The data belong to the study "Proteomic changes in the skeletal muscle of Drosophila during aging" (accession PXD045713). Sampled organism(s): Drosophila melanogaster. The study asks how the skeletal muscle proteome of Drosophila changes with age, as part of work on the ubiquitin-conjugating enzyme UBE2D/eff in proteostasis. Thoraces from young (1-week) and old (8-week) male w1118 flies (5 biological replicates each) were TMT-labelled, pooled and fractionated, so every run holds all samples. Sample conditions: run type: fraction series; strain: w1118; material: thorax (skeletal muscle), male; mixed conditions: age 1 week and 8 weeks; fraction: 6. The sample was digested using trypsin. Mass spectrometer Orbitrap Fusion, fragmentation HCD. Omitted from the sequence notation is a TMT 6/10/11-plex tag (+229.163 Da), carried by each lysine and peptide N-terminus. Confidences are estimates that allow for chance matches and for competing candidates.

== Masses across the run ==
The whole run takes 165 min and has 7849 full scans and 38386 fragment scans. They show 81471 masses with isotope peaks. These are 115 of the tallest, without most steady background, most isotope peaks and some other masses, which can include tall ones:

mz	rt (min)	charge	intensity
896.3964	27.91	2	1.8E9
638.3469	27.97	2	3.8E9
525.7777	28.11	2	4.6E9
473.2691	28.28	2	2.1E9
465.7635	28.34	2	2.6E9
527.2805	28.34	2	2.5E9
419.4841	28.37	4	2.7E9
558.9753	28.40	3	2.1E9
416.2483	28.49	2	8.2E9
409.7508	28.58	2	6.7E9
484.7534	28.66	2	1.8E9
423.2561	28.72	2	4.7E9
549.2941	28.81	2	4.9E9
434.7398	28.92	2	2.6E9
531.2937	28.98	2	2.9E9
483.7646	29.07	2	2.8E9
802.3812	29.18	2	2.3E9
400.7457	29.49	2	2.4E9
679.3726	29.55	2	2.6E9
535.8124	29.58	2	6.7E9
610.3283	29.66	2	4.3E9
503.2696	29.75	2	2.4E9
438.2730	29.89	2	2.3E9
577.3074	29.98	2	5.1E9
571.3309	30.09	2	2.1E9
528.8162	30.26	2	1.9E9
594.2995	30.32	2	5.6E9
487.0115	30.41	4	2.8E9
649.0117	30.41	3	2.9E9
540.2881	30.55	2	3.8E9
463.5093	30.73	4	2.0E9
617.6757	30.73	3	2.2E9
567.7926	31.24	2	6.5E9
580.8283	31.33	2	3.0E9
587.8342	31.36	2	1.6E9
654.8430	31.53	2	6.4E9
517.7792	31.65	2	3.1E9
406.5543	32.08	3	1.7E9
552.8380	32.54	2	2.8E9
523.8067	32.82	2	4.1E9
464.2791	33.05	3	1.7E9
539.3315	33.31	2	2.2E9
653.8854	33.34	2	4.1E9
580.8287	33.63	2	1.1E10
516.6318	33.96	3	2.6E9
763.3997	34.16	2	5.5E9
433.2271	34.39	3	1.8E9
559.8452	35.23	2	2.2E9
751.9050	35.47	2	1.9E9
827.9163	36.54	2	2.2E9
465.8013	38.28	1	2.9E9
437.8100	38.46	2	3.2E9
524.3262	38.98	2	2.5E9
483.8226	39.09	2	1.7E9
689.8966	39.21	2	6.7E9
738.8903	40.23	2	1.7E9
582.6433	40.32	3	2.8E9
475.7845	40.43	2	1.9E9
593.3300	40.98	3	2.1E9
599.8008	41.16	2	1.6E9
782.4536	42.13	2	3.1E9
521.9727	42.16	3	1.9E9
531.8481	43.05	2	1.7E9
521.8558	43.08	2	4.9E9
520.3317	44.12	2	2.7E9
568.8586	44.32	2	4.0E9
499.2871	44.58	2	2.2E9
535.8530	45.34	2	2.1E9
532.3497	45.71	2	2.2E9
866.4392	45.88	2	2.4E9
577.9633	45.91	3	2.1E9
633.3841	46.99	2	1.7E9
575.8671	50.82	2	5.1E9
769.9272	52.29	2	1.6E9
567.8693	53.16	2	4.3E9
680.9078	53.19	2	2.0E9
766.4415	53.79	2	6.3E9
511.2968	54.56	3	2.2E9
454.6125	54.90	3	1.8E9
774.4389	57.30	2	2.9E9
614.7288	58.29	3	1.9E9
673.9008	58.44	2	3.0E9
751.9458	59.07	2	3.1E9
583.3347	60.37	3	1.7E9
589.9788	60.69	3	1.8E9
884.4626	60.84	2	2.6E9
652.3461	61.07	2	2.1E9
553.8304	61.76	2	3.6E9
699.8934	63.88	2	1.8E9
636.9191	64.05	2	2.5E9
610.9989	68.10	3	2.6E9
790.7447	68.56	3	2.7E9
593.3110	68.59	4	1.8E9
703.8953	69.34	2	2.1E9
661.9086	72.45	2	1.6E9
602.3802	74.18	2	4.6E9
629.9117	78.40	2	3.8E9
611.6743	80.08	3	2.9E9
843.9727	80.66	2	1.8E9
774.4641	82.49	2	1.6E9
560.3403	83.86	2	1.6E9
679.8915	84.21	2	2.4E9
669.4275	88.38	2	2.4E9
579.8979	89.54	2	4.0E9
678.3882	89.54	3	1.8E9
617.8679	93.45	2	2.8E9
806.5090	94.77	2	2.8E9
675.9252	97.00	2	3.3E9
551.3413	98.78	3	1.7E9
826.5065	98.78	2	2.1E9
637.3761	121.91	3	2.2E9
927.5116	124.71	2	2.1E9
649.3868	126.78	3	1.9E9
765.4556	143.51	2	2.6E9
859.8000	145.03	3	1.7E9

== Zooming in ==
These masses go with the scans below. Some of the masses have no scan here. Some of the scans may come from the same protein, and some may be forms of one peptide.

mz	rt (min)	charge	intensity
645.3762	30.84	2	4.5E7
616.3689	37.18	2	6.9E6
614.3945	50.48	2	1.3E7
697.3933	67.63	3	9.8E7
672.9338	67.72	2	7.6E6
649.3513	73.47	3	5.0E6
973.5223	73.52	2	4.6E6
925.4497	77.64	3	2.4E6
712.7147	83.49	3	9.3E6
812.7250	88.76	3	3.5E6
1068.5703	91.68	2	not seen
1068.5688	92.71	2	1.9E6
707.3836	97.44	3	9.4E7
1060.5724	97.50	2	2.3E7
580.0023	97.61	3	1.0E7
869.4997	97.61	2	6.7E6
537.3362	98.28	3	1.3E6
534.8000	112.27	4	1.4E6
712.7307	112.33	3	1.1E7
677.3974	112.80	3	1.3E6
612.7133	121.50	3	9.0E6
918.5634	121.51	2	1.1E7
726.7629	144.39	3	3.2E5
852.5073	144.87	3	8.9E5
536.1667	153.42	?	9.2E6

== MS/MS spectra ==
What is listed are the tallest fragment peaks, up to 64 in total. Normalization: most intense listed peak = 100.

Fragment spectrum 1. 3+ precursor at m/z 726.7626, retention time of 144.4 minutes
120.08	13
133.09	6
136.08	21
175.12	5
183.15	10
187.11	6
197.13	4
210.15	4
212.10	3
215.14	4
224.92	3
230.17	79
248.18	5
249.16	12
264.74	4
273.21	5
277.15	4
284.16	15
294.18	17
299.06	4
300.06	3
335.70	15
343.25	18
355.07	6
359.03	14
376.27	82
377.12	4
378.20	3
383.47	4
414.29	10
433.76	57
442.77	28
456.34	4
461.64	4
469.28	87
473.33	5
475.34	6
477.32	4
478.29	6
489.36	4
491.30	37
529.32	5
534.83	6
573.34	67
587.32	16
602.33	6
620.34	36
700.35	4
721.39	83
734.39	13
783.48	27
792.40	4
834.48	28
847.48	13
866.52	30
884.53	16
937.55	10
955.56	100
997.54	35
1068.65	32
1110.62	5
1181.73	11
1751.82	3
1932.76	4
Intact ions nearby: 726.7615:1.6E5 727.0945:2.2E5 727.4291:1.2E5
Top candidate: LTEPLTAILYITEDK
How sure: 99%
Peaks accounted for: imm. Y 136.08, internal-LT-H2O 197.13, internal-LT 215.14, tag ion 230.17, internal-LY-CO 249.16, internal-LY 277.15, b1+ 343.25, y1+ 376.27, internal-YIT 378.20, y2+ 491.30, b3+ 573.34, y3-H2O+ 602.33, y3+ 620.34, y4+ 721.39, b5+ 783.48, y5+ 834.48, b6-H2O+ 866.52, b6+ 884.53, b7-H2O+ 937.55, b7+ 955.56, y6+ 997.54, b8+ 1068.65, y7+ 1110.62, b9+ 1181.73

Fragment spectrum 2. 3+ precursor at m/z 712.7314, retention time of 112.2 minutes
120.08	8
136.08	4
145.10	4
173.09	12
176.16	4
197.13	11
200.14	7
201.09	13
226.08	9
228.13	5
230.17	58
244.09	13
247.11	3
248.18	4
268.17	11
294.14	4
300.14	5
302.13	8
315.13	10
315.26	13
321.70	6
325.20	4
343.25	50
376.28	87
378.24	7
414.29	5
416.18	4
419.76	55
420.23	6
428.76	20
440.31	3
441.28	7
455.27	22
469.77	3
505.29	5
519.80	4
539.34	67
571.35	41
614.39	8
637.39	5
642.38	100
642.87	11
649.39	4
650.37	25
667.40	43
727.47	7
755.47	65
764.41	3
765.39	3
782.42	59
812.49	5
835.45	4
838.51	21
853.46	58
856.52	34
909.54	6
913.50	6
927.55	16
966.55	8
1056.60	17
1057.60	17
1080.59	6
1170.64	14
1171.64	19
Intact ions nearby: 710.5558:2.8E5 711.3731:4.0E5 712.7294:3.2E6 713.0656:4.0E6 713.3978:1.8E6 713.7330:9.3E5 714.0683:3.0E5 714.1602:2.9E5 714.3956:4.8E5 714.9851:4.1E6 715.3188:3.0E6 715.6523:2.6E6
Top candidate: LPMALTAENLADQYK
How sure: 99%
Peaks accounted for: imm. Y 136.08, internal-TA-CO 145.10, internal-TA 173.09, internal-NL-CO 200.14, internal-AE 201.09, internal-EN-H2O 226.08, internal-NL 228.13, tag ion 230.17, internal-EN 244.09, internal-PMA 300.14, internal-TAE 302.13, internal-AEN 315.13, a1+ 315.26, b1+ 343.25, y1+ 376.28, internal-TAEN 416.18, b2+ 440.31, y2+ 539.34, b3+ 571.35, a4+ 614.39, b4+ 642.38, y3-H2O+ 649.39, y3-NH3+ 650.37, y3+ 667.40, a5+ 727.47, b5+ 755.47, y4-H2O+ 764.41, y4-NH3+ 765.39, y4+ 782.42, y5-H2O+ 835.45, b6-H2O+ 838.51, y5+ 853.46, b6+ 856.52, b7-H2O+ 909.54, b7+ 927.55, y6+ 966.55, b8+ 1056.60, b8+ isotope 1057.60, y7+ 1080.59, b9+ 1170.64, b9+ isotope 1171.64

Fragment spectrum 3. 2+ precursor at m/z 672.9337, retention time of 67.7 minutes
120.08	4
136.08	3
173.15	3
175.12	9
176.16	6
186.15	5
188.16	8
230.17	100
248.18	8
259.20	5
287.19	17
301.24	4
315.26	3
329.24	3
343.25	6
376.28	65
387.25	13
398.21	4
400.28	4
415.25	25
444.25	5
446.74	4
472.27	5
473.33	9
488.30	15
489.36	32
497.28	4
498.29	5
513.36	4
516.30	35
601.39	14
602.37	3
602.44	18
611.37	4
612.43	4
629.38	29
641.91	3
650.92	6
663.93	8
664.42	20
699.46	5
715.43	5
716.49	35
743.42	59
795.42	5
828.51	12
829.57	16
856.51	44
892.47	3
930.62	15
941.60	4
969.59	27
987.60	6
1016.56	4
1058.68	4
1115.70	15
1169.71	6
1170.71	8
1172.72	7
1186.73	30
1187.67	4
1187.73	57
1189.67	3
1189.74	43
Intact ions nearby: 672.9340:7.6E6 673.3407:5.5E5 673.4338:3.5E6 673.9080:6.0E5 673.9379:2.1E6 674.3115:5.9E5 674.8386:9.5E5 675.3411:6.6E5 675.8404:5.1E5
Top candidate: GQTINLLK
How sure: 99%
Peaks accounted for: tag ion 230.17, a1+ 259.20, b1+ 287.19, y1+ 376.28, a2+ 387.25, b2+ 415.25, a3+ 488.30, y2+ 489.36, b3-H2O+ 498.29, b3+ 516.30, a4+ 601.39, y3+ 602.44, b4-H2O+ 611.37, b4+ 629.38, parent-H2O++ 663.93, parent-NH3++ 664.42, y4-NH3+ 699.46, a5+ 715.43, y4+ 716.49, b5+ 743.42, a6+ 828.51, y5+ 829.57, b6+ 856.51, y6+ 930.62, a7+ 941.60, b7+ 969.59, y7+ 1058.68

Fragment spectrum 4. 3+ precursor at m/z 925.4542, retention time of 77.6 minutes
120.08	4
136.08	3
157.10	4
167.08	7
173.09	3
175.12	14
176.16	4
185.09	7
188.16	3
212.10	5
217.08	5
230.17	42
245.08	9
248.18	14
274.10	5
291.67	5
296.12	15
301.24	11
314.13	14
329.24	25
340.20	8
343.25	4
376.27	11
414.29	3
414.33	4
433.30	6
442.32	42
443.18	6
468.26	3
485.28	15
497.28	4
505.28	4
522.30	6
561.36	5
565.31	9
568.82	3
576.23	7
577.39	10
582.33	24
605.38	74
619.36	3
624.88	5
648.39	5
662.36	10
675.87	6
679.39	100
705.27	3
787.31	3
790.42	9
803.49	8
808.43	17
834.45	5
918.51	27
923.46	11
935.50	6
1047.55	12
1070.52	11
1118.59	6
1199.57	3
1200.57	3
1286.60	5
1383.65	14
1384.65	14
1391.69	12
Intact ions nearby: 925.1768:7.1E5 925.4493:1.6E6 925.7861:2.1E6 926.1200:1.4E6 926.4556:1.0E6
Top candidate: VLYPTDEATGDPSEFDEPPPNVR
How sure: 99%
Peaks accounted for: imm. F 120.08, imm. Y 136.08, internal-PS-CO 157.10, internal-PS-H2O 167.08, internal-AT 173.09, y1+ 175.12, internal-PS 185.09, internal-PN 212.10, internal-TD 217.08, tag ion 230.17, internal-DE 245.08, internal-TGD 274.10, y5++ 291.67, internal-PTD-H2O 296.12, a1+ 301.24, internal-PTD 314.13, b1+ 329.24, y6++ 340.20, a2+ 414.33, b2+ 442.32, internal-PTDE 443.18, y4-NH3+ 468.26, y4+ 485.28, internal-PPPNV 505.28, y5-NH3+ 565.31, internal-PSEFD 576.23, a3+ 577.39, y5+ 582.33, b3+ 605.38, y6-NH3+ 662.36, y6+ 679.39, internal-PSEFDE 705.27, y7-H2O+ 790.42, b5+ 803.49, y7+ 808.43, b6+ 918.51, y8+ 923.46, b7+ 1047.55, y9+ 1070.52, b8+ 1118.59, y10+ 1199.57, y10+ isotope 1200.57, y11+ 1286.60, y12+ 1383.65, y12+ isotope 1384.65, b11+ 1391.69

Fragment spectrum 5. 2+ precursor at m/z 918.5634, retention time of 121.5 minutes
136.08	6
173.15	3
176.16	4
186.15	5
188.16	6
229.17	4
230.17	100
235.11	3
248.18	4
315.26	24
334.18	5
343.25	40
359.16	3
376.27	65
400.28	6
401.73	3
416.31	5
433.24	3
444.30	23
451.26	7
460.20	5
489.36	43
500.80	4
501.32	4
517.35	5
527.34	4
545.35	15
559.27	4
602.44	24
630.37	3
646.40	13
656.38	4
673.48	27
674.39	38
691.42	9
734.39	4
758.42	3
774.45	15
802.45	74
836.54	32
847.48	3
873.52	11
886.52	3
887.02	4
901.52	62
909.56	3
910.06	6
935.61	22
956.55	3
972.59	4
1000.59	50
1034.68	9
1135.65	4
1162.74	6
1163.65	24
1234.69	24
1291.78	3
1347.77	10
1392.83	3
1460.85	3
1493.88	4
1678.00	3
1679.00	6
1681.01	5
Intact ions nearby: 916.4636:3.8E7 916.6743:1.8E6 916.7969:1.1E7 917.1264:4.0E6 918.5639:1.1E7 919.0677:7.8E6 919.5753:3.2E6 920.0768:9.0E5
Top candidate: LTTEQVVYAIIK
How sure: 99%
Peaks accounted for: imm. Y 136.08, tag ion 230.17, internal-YA 235.11, a1+ 315.26, internal-VYA 334.18, b1+ 343.25, internal-TEQ 359.16, y1+ 376.27, a2+ 416.31, internal-VVYA 433.24, b2+ 444.30, internal-TTEQ 460.20, y2+ 489.36, a3+ 517.35, b3-H2O+ 527.34, b3+ 545.35, y3+ 602.44, y9++ 646.40, b4-H2O+ 656.38, y4+ 673.48, b4+ 674.39, a5+ 774.45, b5+ 802.45, y5+ 836.54, a6+ 873.52, b6+ 901.52, parent-H2O++ 909.56, parent-NH3++ 910.06, y6+ 935.61, a7+ 972.59, b7+ 1000.59, y7+ 1034.68, a8+ 1135.65, y8+ 1162.74, b8+ 1163.65, b9+ 1234.69, y9+ 1291.78, b10+ 1347.77, y10+ 1392.83, b11+ 1460.85, y11+ 1493.88

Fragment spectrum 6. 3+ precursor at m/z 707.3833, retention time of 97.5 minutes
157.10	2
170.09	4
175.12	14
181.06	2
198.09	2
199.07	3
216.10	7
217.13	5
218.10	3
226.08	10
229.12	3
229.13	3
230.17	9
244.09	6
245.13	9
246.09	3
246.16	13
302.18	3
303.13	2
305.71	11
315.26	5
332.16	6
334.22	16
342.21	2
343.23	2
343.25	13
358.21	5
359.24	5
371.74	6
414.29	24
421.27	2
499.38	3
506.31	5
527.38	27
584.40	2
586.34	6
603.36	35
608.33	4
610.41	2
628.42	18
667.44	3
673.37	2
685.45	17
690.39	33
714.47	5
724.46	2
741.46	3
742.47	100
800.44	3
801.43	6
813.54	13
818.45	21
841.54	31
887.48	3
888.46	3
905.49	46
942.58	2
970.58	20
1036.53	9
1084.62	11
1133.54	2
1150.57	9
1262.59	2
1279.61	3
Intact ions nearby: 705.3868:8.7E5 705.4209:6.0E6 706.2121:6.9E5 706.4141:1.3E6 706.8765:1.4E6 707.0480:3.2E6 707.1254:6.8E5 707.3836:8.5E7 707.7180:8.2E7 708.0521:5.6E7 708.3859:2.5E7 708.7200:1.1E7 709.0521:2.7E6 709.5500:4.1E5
Top candidate: IALTGGVENMSQSPFIAR
How sure: 99%
Peaks accounted for: internal-GV 157.10, y1+ 175.12, internal-SQ-H2O 198.09, internal-SQ 216.10, internal-PF-CO 217.13, internal-NM-CO 218.10, internal-EN-H2O 226.08, internal-VE 229.12, y2-NH3+ 229.13, tag ion 230.17, internal-EN 244.09, internal-PF 245.13, internal-NM 246.09, y2+ 246.16, y5++ 302.18, internal-SQS 303.13, a1+ 315.26, internal-SPF 332.16, y3-NH3+ 342.21, b1+ 343.25, internal-PFI 358.21, y3+ 359.24, b2+ 414.29, a3+ 499.38, y4+ 506.31, b3+ 527.38, y5-NH3+ 586.34, y5+ 603.36, b4-H2O+ 610.41, b4+ 628.42, b5-H2O+ 667.44, y6-NH3+ 673.37, b5+ 685.45, y6+ 690.39, a6+ 714.47, b6-H2O+ 724.46, b6+ 742.47, y7-H2O+ 800.44, y7-NH3+ 801.43, a7+ 813.54, y7+ 818.45, b7+ 841.54, y8-H2O+ 887.48, y8-NH3+ 888.46, y8+ 905.49, a8+ 942.58, b8+ 970.58, y9+ 1036.53, b9+ 1084.62, y10-NH3+ 1133.54, y10+ 1150.57, y11-NH3+ 1262.59, y11+ 1279.61

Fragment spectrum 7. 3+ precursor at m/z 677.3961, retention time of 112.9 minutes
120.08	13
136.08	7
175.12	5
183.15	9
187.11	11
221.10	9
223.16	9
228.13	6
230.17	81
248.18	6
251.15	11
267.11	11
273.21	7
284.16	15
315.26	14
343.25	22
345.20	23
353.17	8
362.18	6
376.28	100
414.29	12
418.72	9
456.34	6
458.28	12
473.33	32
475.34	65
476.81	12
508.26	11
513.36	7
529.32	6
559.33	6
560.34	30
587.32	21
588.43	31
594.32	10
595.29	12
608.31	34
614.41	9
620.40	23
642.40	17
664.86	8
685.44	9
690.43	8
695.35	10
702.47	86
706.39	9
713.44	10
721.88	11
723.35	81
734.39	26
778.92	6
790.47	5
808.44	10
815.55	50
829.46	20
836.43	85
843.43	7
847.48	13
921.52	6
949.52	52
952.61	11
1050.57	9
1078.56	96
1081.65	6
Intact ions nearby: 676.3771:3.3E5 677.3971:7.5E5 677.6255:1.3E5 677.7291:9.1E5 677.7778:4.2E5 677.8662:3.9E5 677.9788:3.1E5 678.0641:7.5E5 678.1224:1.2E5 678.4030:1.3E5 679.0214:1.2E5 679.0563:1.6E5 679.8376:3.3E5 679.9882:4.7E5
Top candidate: DYSQLLEHLNLVK
How sure: 99%
Peaks accounted for: imm. Y 136.08, internal-HL-CO 223.16, internal-LN 228.13, tag ion 230.17, internal-HL 251.15, internal-EH 267.11, b1+ 345.20, y1+ 376.28, y2+ 475.34, y6++ 476.81, b2+ 508.26, y3+ 588.43, b3+ 595.29, b8++ 608.31, b9++ 664.86, y4-NH3+ 685.44, a4+ 695.35, y4+ 702.47, b10++ 721.88, b4+ 723.35, a5+ 808.44, y5+ 815.55, b5+ 836.43, a6+ 921.52, b6+ 949.52, y6+ 952.61, a7+ 1050.57, b7+ 1078.56, y7+ 1081.65

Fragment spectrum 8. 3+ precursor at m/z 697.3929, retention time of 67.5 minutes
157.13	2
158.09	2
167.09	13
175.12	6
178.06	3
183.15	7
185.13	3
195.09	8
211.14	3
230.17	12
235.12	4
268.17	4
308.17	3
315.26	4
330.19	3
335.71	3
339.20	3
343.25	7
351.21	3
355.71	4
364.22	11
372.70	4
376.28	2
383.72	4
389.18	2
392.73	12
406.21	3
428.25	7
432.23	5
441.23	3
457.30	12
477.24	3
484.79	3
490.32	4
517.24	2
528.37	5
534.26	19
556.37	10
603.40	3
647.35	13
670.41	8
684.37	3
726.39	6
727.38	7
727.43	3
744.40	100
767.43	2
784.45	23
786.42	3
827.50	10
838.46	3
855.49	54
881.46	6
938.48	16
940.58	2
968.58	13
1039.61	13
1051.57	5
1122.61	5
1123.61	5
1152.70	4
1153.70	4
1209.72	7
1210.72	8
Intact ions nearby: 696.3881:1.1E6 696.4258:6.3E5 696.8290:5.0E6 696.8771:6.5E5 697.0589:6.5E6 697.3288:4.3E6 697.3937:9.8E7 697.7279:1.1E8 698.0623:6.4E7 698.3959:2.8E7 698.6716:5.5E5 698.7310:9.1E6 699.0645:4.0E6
Top candidate: LNVNGGAIALGHPLGASGSR
How sure: 99%
Peaks accounted for: internal-AI-CO 157.13, y1-NH3+ 158.09, internal-GH-CO 167.09, y1+ 175.12, internal-PL-CO 183.15, internal-AI 185.13, internal-GH 195.09, internal-PL 211.14, tag ion 230.17, internal-HP 235.12, internal-PLG 268.17, internal-LGH 308.17, a1+ 315.26, internal-PLGA 339.20, b1+ 343.25, y8++ 372.70, y4-NH3+ 389.18, y4+ 406.21, y9-H2O++ 432.23, y9++ 441.23, b2+ 457.30, y5+ 477.24, y6-NH3+ 517.24, a3+ 528.37, y6+ 534.26, b3+ 556.37, y7+ 647.35, b4+ 670.41, y8-H2O+ 726.39, y8-NH3+ 727.38, b5+ 727.43, y8+ 744.40, b6-NH3+ 767.43, b6+ 784.45, a7+ 827.50, b7-NH3+ 838.46, b7+ 855.49, y9+ 881.46, y10+ 938.48, a8+ 940.58, b8+ 968.58, b9+ 1039.61, y11+ 1051.57, y12+ 1122.61, y12+ isotope 1123.61, b10+ 1152.70, b10+ isotope 1153.70, b11+ 1209.72, b11+ isotope 1210.72

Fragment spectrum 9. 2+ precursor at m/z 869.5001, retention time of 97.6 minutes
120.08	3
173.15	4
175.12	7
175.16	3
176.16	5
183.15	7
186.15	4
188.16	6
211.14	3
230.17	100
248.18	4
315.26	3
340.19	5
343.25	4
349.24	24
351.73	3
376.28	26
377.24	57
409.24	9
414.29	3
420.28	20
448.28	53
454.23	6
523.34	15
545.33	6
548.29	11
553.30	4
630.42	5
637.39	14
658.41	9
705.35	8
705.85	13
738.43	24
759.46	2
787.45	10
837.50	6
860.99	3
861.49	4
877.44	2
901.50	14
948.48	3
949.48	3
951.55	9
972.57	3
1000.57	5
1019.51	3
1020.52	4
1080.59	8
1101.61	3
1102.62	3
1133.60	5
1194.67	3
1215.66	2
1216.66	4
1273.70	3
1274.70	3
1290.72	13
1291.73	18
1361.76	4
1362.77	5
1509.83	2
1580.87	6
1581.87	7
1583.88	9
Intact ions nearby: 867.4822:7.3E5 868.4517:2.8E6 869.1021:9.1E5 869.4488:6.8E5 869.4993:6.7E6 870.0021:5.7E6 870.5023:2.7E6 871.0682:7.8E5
Top candidate: FAPIENVTNFK
How sure: 99%
Peaks accounted for: imm. F 120.08, internal-PI-CO 183.15, internal-PI 211.14, tag ion 230.17, internal-PIE 340.19, a1+ 349.24, y1+ 376.28, b1+ 377.24, a2+ 420.28, b2+ 448.28, internal-PIEN 454.23, y2+ 523.34, b3+ 545.33, internal-PIENV 553.30, a4+ 630.42, y3+ 637.39, b4+ 658.41, y4+ 738.43, a5+ 759.46, b5+ 787.45, y5+ 837.50, parent-NH3++ 860.99, parent-NH3++ isotope 861.49, b6+ 901.50, y6+ 951.55, a7+ 972.57, b7+ 1000.57, y7+ 1080.59, b8+ 1101.61, b8+ isotope 1102.62, b9+ 1215.66, y9-NH3+ 1273.70, y9-NH3+ isotope 1274.70, y9+ 1290.72, y9+ isotope 1291.73, y10+ 1361.76, y10+ isotope 1362.77

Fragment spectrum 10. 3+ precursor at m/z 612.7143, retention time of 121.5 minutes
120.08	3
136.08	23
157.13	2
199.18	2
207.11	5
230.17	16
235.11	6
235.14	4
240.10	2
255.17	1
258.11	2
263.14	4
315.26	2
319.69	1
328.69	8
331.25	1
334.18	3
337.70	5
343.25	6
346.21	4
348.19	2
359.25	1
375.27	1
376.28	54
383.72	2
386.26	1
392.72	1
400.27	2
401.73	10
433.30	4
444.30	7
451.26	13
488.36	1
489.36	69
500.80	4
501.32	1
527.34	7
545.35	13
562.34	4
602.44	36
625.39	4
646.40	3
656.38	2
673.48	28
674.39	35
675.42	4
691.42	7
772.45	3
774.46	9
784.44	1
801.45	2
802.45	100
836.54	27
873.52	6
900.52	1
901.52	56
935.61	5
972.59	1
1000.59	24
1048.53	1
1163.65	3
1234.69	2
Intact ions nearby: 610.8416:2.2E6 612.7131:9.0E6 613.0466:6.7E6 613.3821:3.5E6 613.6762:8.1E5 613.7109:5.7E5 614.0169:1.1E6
The same neutral mass as scan 5, in a different charge state and at about the same time. Shared peaks include that scan's b9+, y1+, y2+, y3+, y4+, y5+, y6+ and y9++.
Top candidate: LTTEQVVYAIIK
How sure: 99%
Peaks accounted for: imm. Y 136.08, internal-YA-CO 207.11, tag ion 230.17, internal-YA 235.11, internal-VY-CO 235.14, internal-EQ-H2O 240.10, internal-EQ 258.11, internal-VY 263.14, a1+ 315.26, internal-VYA 334.18, b1+ 343.25, internal-YAI 348.19, y1-NH3+ 359.25, y1+ 376.28, b2+ 444.30, y2+ 489.36, b3-H2O+ 527.34, b3+ 545.35, y3+ 602.44, y9++ 646.40, b4-H2O+ 656.38, y4+ 673.48, b4+ 674.39, a5+ 774.46, b5-H2O+ 784.44, b5+ 802.45, y5+ 836.54, a6+ 873.52, b6+ 901.52, y6+ 935.61, a7+ 972.59, b7+ 1000.59, b8+ 1163.65, b9+ 1234.69

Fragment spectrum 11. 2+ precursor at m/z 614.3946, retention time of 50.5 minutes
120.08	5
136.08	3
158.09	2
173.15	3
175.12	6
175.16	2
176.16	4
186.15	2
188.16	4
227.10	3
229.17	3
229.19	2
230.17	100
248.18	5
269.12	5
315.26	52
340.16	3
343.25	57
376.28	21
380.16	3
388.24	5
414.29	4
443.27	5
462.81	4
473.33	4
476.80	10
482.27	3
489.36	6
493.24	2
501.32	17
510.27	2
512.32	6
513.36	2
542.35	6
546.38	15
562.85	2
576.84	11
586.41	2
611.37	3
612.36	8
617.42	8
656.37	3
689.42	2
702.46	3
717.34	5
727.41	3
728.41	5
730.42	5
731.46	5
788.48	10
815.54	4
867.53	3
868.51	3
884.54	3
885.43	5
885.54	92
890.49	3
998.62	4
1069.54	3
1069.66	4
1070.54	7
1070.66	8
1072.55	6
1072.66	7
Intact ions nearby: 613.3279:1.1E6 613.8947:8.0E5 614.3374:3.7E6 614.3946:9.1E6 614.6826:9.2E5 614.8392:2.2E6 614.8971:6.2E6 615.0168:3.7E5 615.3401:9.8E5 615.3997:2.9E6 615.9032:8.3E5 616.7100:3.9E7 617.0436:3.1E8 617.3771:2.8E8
Top candidate: IPGNAGLK
How sure: 99%
Peaks accounted for: tag ion 230.17, internal-PGN 269.12, a1+ 315.26, internal-PGNA 340.16, b1+ 343.25, y1+ 376.28, y7++ 443.27, y2+ 489.36, internal-PGNAGL 510.27, y3+ 546.38, b4+ 611.37, y4+ 617.42, y5+ 731.46, y6+ 788.48, y7-NH3+ 868.51, y7+ 885.54

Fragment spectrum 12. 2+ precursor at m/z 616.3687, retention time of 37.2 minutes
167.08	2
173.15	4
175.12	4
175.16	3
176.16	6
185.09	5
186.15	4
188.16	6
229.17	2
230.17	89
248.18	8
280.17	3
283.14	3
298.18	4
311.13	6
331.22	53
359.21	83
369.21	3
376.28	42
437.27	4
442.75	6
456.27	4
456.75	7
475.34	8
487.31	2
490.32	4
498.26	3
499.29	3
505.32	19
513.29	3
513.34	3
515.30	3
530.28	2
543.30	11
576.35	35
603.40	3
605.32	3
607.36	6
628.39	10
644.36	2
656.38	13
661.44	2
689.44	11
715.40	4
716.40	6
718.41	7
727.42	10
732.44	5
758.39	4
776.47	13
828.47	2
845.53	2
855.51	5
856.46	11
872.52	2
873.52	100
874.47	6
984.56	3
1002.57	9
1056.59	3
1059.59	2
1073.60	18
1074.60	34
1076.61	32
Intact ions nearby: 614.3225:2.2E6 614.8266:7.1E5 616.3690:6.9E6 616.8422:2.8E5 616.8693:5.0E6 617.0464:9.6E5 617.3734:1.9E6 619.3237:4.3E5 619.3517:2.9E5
Top candidate: EPSIAEK
How sure: 99%
Peaks accounted for: internal-PS-H2O 167.08, internal-PS 185.09, tag ion 230.17, internal-PSI-H2O 280.17, internal-PSI 298.18, a1+ 331.22, b1+ 359.21, internal-PSIA 369.21, y1+ 376.28, y6++ 437.27, b2+ 456.27, y2-H2O+ 487.31, internal-PSIAE 498.26, y2+ 505.32, a3+ 515.30, b3+ 543.30, y3+ 576.35, parent-H2O++ 607.36, a4+ 628.39, b4+ 656.38, y4+ 689.44, b5+ 727.42, y5+ 776.47, a6+ 828.47, y6-H2O+ 855.51, b6+ 856.46, y6+ 873.52

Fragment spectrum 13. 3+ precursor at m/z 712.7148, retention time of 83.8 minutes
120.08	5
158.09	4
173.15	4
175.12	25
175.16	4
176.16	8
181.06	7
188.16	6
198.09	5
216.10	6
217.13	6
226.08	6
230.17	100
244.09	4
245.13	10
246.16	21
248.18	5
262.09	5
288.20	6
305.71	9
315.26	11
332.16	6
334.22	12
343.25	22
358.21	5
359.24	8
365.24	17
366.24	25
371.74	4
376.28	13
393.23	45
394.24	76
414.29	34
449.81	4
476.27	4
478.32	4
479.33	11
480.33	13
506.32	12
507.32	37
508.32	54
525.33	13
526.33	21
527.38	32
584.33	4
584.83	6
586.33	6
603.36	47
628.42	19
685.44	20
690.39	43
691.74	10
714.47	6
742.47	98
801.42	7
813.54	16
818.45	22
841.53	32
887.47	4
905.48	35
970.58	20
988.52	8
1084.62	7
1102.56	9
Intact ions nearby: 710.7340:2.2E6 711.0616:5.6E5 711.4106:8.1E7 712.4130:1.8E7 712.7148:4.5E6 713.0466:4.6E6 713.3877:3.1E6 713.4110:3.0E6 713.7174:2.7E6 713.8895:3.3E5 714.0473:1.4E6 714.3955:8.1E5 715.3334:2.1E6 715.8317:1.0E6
Compared with scan 6, this peptide measures about 15.99 Da heavier. Shared peaks include that scan's b9+, y1+, y2+, y3+, y5+, y6+, y7+ and y8+.
Top candidate: IALTGGVENM(+15.99)SQSPFIAR
How sure: 99%
Peaks accounted for: imm. F 120.08, y1-NH3+ 158.09, y1+ 175.12, internal-SQ-H2O 198.09, internal-SQ 216.10, internal-PF-CO 217.13, internal-EN-H2O 226.08, tag ion 230.17, internal-EN 244.09, internal-PF 245.13, y2+ 246.16, internal-NM(+15.99) 262.09, a1+ 315.26, internal-SPF 332.16, b1+ 343.25, internal-PFI 358.21, y3+ 359.24, b2+ 414.29, b3+ 527.38, y5-NH3+ 586.33, y5+ 603.36, b4+ 628.42, b5+ 685.44, y6+ 690.39, a6+ 714.47, b6+ 742.47, y7-NH3+ 801.42, a7+ 813.54, y7+ 818.45, b7+ 841.53, y8-H2O+ 887.47, y8+ 905.48, b8+ 970.58, y9-CH4SO+ 988.52, b9+ 1084.62, y10-CH4SO+ 1102.56

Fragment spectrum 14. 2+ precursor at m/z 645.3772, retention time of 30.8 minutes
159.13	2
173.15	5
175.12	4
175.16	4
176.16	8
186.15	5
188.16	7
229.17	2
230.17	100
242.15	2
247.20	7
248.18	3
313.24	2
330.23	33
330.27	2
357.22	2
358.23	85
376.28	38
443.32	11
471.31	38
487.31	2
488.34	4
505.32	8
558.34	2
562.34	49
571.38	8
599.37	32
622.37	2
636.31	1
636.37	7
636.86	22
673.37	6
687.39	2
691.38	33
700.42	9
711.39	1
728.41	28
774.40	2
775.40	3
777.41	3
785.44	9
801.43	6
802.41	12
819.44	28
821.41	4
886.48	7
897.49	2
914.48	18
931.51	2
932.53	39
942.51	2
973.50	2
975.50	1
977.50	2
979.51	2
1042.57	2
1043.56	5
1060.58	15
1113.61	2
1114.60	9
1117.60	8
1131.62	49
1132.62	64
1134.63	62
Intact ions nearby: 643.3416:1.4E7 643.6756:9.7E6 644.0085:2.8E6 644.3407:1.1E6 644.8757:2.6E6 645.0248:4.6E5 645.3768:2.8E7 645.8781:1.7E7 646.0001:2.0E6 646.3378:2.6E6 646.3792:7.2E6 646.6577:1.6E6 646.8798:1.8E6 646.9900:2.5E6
Top candidate: QLQEGEK
How sure: 99%
Peaks accounted for: tag ion 230.17, internal-LQ 242.15, a1+ 330.23, b1+ 358.23, y1+ 376.28, a2+ 443.32, b2+ 471.31, y2-H2O+ 487.31, y2+ 505.32, y3+ 562.34, a3+ 571.38, b3+ 599.37, parent-H2O++ 636.37, parent-NH3++ 636.86, y4-H2O+ 673.37, y4+ 691.38, a4+ 700.42, b4-NH3+ 711.39, b4+ 728.41, b5+ 785.44, y5-H2O+ 801.43, y5-NH3+ 802.41, y5+ 819.44, a6+ 886.48, b6+ 914.48, y6+ 932.53

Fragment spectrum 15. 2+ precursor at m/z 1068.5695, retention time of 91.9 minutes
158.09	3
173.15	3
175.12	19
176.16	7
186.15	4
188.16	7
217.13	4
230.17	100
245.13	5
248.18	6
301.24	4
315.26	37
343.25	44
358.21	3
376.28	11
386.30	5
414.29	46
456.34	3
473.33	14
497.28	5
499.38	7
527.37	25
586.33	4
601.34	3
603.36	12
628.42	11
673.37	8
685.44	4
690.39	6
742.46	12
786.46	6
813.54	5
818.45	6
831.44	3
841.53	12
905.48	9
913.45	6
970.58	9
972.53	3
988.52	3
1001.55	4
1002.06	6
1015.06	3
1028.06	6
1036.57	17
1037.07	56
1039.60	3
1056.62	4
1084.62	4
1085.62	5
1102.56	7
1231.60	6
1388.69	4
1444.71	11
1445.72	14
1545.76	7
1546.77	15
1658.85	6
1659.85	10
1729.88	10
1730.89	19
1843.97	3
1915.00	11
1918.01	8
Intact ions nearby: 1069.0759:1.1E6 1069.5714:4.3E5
The same neutral mass as scan 13, at another charge, but 8 min later. Recurring here: scan 13's b7+, b8+, b9+, y1+, y5+, y6+, y7+ and y8+.
Top candidate: IALTGGVENM(+15.99)SQSPFIAR
How sure: 99%
Peaks accounted for: y1-NH3+ 158.09, y1+ 175.12, tag ion 230.17, a1+ 315.26, b1+ 343.25, internal-PFI 358.21, a2+ 386.30, b2+ 414.29, a3+ 499.38, b3+ 527.37, y5-NH3+ 586.33, y5+ 603.36, b4+ 628.42, y6-NH3+ 673.37, b5+ 685.44, y6+ 690.39, b6+ 742.46, a7+ 813.54, y7+ 818.45, b7+ 841.53, y8+ 905.48, b8+ 970.58, y9-CH4SO+ 988.52, parent-CH4SO++ 1036.57, a9+ 1056.62, b9+ 1084.62, b9+ isotope 1085.62, y10-CH4SO+ 1102.56, y11-CH4SO+ 1231.60, y14-CH4SO+ 1444.71, y14-CH4SO+ isotope 1445.72, y15-CH4SO+ 1545.76, y16-CH4SO+ 1658.85, y16-CH4SO+ isotope 1659.85, y17-CH4SO+ 1729.88, y17-CH4SO+ isotope 1730.89

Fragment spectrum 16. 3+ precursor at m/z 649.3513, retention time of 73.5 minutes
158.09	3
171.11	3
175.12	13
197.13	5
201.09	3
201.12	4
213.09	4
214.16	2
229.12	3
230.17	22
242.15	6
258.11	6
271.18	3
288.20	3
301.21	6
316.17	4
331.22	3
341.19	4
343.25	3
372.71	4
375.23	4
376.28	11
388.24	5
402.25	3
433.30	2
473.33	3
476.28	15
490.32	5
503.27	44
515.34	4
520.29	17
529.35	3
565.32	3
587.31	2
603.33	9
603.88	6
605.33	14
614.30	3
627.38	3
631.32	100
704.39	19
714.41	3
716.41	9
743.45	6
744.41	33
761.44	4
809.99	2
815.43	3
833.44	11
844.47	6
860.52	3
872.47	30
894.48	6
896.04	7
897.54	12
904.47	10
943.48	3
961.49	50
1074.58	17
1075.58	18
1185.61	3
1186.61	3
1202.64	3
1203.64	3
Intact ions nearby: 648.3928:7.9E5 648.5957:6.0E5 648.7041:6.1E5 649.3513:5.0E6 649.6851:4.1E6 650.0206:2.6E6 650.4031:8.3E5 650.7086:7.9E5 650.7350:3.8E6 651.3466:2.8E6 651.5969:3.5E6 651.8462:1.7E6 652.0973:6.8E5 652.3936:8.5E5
Top candidate: ASDQLQIGAEVETSLR
How sure: 99%
Peaks accounted for: y1-NH3+ 158.09, internal-IG 171.11, y1+ 175.12, internal-AE 201.09, internal-SL 201.12, internal-QL-CO 214.16, internal-EV 229.12, tag ion 230.17, internal-QL 242.15, internal-GAE 258.11, y2-NH3+ 271.18, y2+ 288.20, b1+ 301.21, y3+ 375.23, b2+ 388.24, y4+ 476.28, b3+ 503.27, y5-H2O+ 587.31, a4+ 603.33, y5+ 605.33, b4-NH3+ 614.30, b4+ 631.32, y6+ 704.39, a5+ 716.41, b5+ 744.41, y7-H2O+ 815.43, y7+ 833.44, a6+ 844.47, b6+ 872.47, y8+ 904.47, y9-H2O+ 943.48, y9+ 961.49, y10+ 1074.58, y10+ isotope 1075.58, y11-NH3+ 1185.61, y11-NH3+ isotope 1186.61, y11+ 1202.64, y11+ isotope 1203.64

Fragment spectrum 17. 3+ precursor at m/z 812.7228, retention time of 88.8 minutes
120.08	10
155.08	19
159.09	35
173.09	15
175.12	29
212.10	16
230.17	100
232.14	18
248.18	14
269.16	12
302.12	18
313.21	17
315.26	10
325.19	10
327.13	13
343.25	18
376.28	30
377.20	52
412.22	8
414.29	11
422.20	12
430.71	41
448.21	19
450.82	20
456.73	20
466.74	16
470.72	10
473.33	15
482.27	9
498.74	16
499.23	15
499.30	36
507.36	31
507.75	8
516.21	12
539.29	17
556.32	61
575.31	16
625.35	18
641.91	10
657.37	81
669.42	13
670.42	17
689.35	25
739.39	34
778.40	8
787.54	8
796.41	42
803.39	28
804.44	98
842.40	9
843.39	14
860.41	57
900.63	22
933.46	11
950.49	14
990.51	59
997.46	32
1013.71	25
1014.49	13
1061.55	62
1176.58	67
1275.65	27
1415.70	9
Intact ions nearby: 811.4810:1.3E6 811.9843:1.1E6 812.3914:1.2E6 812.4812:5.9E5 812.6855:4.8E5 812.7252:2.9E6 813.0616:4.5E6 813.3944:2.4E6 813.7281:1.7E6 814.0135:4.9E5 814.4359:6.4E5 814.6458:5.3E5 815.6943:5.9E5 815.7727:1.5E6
Top candidate: M(+15.99)PTNNGPGM(+15.99)VDAWFTGPGLGR
How sure: 99%
Peaks accounted for: imm. F 120.08, internal-GP 155.08, imm. W 159.09, y1+ 175.12, internal-GPG 212.10, tag ion 230.17, y2+ 232.14, internal-PGM(+15.99) 302.12, internal-GPGL 325.19, b1+ 377.20, y5-NH3+ 482.27, y5+ 499.30, internal-PGM(+15.99)VD 516.21, y6-NH3+ 539.29, y6+ 556.32, b3+ 575.31, b4-CH4SO+ 625.35, y7+ 657.37, b4+ 689.35, b5-CH4SO+ 739.39, b6-CH4SO+ 796.41, b5+ 803.39, y8+ 804.44, b6-H2O+ 842.40, b6-NH3+ 843.39, b6+ 860.41, b8-CH4SO+ 950.49, y9+ 990.51, b8-NH3+ 997.46, b8+ 1014.49, y10+ 1061.55, y11+ 1176.58, y12+ 1275.65, y14-CH4SO+ 1415.70

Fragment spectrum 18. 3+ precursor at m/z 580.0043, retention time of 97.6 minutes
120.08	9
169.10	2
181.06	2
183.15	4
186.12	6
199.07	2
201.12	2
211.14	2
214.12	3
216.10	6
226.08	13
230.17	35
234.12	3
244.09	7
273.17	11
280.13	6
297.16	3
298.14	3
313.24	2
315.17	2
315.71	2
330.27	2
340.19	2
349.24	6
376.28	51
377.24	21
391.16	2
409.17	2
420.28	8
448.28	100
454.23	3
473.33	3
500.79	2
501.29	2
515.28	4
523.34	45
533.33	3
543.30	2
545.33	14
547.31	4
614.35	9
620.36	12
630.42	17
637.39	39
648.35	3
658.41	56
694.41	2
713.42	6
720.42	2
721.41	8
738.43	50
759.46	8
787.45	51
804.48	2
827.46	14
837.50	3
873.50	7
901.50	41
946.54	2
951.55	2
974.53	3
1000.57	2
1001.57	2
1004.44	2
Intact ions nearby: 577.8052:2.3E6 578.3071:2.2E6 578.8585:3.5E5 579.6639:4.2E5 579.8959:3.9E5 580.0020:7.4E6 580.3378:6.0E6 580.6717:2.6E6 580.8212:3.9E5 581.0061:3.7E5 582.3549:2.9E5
The same neutral mass as scan 9, in a different charge state and at about the same time. The peaks in common include that scan's b6+, b7+, y1+, y2+, y3+, y4+, y5+ and y6+.
Top candidate: FAPIENVTNFK
How sure: 99%
Peaks accounted for: imm. F 120.08, internal-AP 169.10, internal-PI-CO 183.15, internal-NV-CO 186.12, internal-VT 201.12, internal-PI 211.14, internal-NV 214.12, internal-TN 216.10, internal-EN-H2O 226.08, tag ion 230.17, internal-EN 244.09, internal-NVT-H2O 297.16, internal-NVT 315.17, internal-PIE 340.19, a1+ 349.24, y1+ 376.28, b1+ 377.24, a2+ 420.28, b2+ 448.28, internal-PIEN 454.23, y2+ 523.34, b3+ 545.33, y3-NH3+ 620.36, a4+ 630.42, y3+ 637.39, b4+ 658.41, y4-H2O+ 720.42, y4-NH3+ 721.41, y4+ 738.43, a5+ 759.46, b5+ 787.45, y5+ 837.50, a6+ 873.50, b6+ 901.50, y6+ 951.55, b7+ 1000.57, b7+ isotope 1001.57

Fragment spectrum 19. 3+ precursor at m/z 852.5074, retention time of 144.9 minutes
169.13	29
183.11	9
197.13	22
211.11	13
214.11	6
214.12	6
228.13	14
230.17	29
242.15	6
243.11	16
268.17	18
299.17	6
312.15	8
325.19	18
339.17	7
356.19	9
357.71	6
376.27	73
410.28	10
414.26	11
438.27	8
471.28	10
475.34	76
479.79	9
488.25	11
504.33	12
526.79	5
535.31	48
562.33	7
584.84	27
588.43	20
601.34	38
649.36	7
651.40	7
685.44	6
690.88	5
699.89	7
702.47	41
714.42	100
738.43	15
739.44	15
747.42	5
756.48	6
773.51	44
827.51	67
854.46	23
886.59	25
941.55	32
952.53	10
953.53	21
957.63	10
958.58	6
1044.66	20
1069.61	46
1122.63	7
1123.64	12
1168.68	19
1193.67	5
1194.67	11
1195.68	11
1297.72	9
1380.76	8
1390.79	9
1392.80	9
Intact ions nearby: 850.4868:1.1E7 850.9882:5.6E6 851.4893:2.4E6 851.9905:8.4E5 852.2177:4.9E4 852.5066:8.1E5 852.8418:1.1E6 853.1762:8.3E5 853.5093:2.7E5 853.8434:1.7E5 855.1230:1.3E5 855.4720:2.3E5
Top candidate: EEIILNQVETLSALANIVK
How sure: 99%
Peaks accounted for: internal-LN 228.13, tag ion 230.17, internal-NQ 243.11, internal-LAN 299.17, internal-LNQ 356.19, y1+ 376.27, y2+ 475.34, b2+ 488.25, y3+ 588.43, b3+ 601.34, y4-NH3+ 685.44, y4+ 702.47, b4+ 714.42, y5-NH3+ 756.48, y5+ 773.51, b5+ 827.51, y6+ 886.59, b6+ 941.55, y7+ 957.63, y8+ 1044.66, b7+ 1069.61, b8+ 1168.68, b9+ 1297.72, b10-H2O+ 1380.76

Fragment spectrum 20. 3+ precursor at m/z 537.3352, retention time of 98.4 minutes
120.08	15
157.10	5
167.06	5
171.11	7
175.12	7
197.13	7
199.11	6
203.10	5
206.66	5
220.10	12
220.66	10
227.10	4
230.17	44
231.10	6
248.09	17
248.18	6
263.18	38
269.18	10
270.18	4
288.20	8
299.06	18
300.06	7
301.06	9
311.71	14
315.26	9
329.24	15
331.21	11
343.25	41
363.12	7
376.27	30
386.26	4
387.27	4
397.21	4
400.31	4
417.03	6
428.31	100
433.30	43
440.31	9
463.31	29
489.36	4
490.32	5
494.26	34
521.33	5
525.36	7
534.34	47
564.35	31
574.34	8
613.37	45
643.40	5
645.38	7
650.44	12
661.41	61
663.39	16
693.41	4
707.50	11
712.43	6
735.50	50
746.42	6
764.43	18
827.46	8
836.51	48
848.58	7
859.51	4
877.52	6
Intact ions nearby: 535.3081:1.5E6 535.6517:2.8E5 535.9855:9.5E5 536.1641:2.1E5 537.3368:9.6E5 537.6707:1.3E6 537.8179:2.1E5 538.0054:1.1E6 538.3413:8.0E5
Top candidate: LPPLADIPTSK
How sure: 99%
Peaks accounted for: tag ion 230.17, a1+ 315.26, y4++ 331.21, b1+ 343.25, y1+ 376.27, internal-PLAD 397.21, b2+ 440.31, y2+ 463.31, internal-PPLAD 494.26, y3+ 564.35, y4-H2O+ 643.40, b4+ 650.44, y4+ 661.41, b6+ 836.51

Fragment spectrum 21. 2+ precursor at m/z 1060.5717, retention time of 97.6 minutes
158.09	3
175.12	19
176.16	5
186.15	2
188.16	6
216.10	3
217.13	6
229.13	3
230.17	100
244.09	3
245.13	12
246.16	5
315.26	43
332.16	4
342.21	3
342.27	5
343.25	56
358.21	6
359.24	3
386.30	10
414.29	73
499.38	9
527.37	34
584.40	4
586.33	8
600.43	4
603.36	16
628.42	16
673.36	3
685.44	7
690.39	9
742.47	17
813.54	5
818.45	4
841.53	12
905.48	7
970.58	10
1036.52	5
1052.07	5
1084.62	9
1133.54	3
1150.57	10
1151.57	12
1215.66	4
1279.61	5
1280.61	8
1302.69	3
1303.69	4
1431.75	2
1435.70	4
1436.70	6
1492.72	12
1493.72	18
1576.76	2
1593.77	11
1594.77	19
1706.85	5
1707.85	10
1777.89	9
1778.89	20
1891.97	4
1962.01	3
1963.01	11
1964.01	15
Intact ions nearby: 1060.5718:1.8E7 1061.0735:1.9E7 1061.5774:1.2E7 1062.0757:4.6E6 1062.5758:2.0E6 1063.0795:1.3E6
The same neutral mass as scan 6, in a different charge state and at about the same time. Shared peaks include scan 6's y3+, y5+, y6+, y7+, y8+, y9+, y10+ and y11+.
Top candidate: IALTGGVENMSQSPFIAR
How sure: 99%
Peaks accounted for: y1-NH3+ 158.09, y1+ 175.12, internal-SQ 216.10, internal-PF-CO 217.13, y2-NH3+ 229.13, tag ion 230.17, internal-EN 244.09, internal-PF 245.13, y2+ 246.16, a1+ 315.26, internal-SPF 332.16, y3-NH3+ 342.21, b1+ 343.25, internal-PFI 358.21, y3+ 359.24, a2+ 386.30, b2+ 414.29, a3+ 499.38, b3+ 527.37, y5-NH3+ 586.33, a4+ 600.43, y5+ 603.36, b4+ 628.42, y6-NH3+ 673.36, b5+ 685.44, y6+ 690.39, b6+ 742.47, a7+ 813.54, y7+ 818.45, b7+ 841.53, y8+ 905.48, b8+ 970.58, y9+ 1036.52, parent-NH3++ 1052.07, b9+ 1084.62, y10-NH3+ 1133.54, y10+ 1150.57, y10+ isotope 1151.57, b10+ 1215.66, y11+ 1279.61, y11+ isotope 1280.61, b11+ 1302.69, b11+ isotope 1303.69, y13+ 1435.70, y13+ isotope 1436.70, y14+ 1492.72, y14+ isotope 1493.72, y15+ 1593.77, y15+ isotope 1594.77, y16+ 1706.85, y16+ isotope 1707.85, y17+ 1777.89

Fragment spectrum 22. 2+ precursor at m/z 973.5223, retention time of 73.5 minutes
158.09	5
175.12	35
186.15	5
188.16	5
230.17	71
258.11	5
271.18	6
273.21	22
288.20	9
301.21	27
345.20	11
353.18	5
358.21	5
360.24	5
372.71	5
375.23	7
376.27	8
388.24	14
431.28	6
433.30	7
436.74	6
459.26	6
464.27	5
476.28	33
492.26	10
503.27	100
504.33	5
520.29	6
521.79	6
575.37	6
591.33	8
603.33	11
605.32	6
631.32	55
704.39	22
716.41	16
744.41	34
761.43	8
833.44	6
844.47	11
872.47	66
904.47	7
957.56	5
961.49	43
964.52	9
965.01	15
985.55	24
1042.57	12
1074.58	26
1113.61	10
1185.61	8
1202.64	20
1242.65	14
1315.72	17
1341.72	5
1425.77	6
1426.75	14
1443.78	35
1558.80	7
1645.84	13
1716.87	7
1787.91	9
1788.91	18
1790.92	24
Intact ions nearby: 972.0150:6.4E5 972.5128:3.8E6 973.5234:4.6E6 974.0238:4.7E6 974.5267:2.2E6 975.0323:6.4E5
The same neutral mass as scan 16, in a different charge state and at about the same time. The peaks in common include that scan's y4+, y5+, y6+, y7+, y8+, y9+, y10+ and y11+.
Top candidate: ASDQLQIGAEVETSLR
How sure: 99%
Peaks accounted for: y1-NH3+ 158.09, y1+ 175.12, tag ion 230.17, internal-GAE 258.11, y2-NH3+ 271.18, a1+ 273.21, y2+ 288.20, b1+ 301.21, y3-NH3+ 358.21, a2+ 360.24, y3+ 375.23, b2+ 388.24, y4-NH3+ 459.26, y4+ 476.28, b3+ 503.27, a4+ 603.33, y5+ 605.32, b4+ 631.32, y6+ 704.39, a5+ 716.41, b5+ 744.41, y7+ 833.44, a6+ 844.47, b6+ 872.47, y8+ 904.47, a7+ 957.56, y9+ 961.49, parent-H2O++ 964.52, parent-NH3++ 965.01, b7+ 985.55, b8+ 1042.57, y10+ 1074.58, b9+ 1113.61, y11-NH3+ 1185.61, y11+ 1202.64, b10+ 1242.65, y12+ 1315.72, b11+ 1341.72, y13-H2O+ 1425.77, y13-NH3+ 1426.75, y13+ 1443.78, y14+ 1558.80, y15+ 1645.84

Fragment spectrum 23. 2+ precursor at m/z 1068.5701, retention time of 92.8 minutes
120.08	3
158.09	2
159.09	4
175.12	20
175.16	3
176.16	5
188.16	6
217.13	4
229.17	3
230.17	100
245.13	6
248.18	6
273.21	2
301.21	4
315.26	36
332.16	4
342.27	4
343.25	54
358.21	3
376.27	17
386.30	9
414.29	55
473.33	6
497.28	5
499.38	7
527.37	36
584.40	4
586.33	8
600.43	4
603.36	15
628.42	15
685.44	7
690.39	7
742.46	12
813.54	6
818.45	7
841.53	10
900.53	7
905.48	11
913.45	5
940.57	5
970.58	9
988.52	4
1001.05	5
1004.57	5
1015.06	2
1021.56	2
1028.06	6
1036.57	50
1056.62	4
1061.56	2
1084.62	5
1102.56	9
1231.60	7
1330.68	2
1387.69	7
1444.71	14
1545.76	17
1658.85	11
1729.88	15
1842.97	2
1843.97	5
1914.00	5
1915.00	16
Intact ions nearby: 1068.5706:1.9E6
The same precursor as scan 15. Recurring here: that scan's b7+, b8+, b9+, y1+, y5+, y6+, y7+ and y8+.
Top candidate: IALTGGVENM(+15.99)SQSPFIAR
How sure: 99%
Peaks accounted for: imm. F 120.08, y1-NH3+ 158.09, y1+ 175.12, internal-PF-CO 217.13, tag ion 230.17, internal-PF 245.13, a1+ 315.26, internal-SPF 332.16, b1+ 343.25, internal-PFI 358.21, a2+ 386.30, b2+ 414.29, a3+ 499.38, b3+ 527.37, y5-NH3+ 586.33, a4+ 600.43, y5+ 603.36, b4+ 628.42, b5+ 685.44, y6+ 690.39, b6+ 742.46, a7+ 813.54, y7+ 818.45, b7+ 841.53, y8+ 905.48, b8+ 970.58, y9-CH4SO+ 988.52, parent-CH4SO++ 1036.57, a9+ 1056.62, b9+ 1084.62, y10-CH4SO+ 1102.56, y11-CH4SO+ 1231.60, y12-CH4SO+ 1330.68, y13-CH4SO+ 1387.69, y14-CH4SO+ 1444.71, y15-CH4SO+ 1545.76, y16-CH4SO+ 1658.85, y17-CH4SO+ 1729.88

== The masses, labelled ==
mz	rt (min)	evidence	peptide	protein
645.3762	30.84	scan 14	QLQEGEK	PhKgamma
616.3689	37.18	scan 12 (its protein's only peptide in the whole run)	EPSIAEK	SD08104p (Q960C0) (rests on one peptide)
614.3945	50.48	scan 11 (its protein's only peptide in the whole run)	IPGNAGLK	gas (rests on one peptide)
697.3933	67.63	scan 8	LNVNGGAIALGHPLGASGSR	Acaa
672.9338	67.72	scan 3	GQTINLLK	Pi4KIIIalpha
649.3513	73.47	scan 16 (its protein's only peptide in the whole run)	ASDQLQIGAEVETSLR	Tom40 (rests on one peptide)
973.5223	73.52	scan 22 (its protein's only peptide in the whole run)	ASDQLQIGAEVETSLR	Tom40 (rests on one peptide)
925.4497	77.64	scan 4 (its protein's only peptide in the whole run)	VLYPTDEATGDPSEFDEPPPNVR	unmet (rests on one peptide)
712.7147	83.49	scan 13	IALTGGVENM(+15.99)SQSPFIAR	Acaa
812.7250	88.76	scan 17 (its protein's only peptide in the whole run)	M(+15.99)PTNNGPGM(+15.99)VDAWFTGPGLGR	ref(2)P (rests on one peptide)
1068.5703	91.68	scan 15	IALTGGVENM(+15.99)SQSPFIAR	Acaa
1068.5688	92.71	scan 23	IALTGGVENM(+15.99)SQSPFIAR	Acaa
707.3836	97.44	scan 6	IALTGGVENMSQSPFIAR	Acaa
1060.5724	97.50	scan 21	IALTGGVENMSQSPFIAR	Acaa
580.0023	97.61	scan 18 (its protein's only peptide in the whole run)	FAPIENVTNFK	alpha-Est10 (rests on one peptide)
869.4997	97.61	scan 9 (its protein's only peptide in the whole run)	FAPIENVTNFK	alpha-Est10 (rests on one peptide)
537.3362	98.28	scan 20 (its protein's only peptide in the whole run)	LPPLADIPTSK	RE24628p (B3DN72) (rests on one peptide)
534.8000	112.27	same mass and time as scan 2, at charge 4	LPMALTAENLADQYK	Acaa
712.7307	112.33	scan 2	LPMALTAENLADQYK	Acaa
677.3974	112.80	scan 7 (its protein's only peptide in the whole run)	DYSQLLEHLNLVK	IntS6 (rests on one peptide)
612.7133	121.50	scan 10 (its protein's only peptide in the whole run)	LTTEQVVYAIIK	LD23647p (Q9VK59) (rests on one peptide)
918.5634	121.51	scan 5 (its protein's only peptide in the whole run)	LTTEQVVYAIIK	LD23647p (Q9VK59) (rests on one peptide)
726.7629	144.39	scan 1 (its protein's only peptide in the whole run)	LTEPLTAILYITEDK	LD12115p (Q9VQ60) (rests on one peptide)
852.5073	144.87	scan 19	EEIILNQVETLSALANIVK	Pi4KIIIalpha
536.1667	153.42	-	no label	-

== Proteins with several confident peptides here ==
- Scans 2, 6, 8, 13, 15, 21 and 23: 3 peptides of HL08109p (Acaa, Q9VL70). These scans cover residues 115-132, 161-175 and 343-362 of its 398 residues.
- Scans 3 and 19: 2 peptides of Phosphatidylinositol 4-kinase alpha (Pi4KIIIalpha, M9PDM4). These scans cover residues 133-151 and 2103-2110 of its 2154 residues.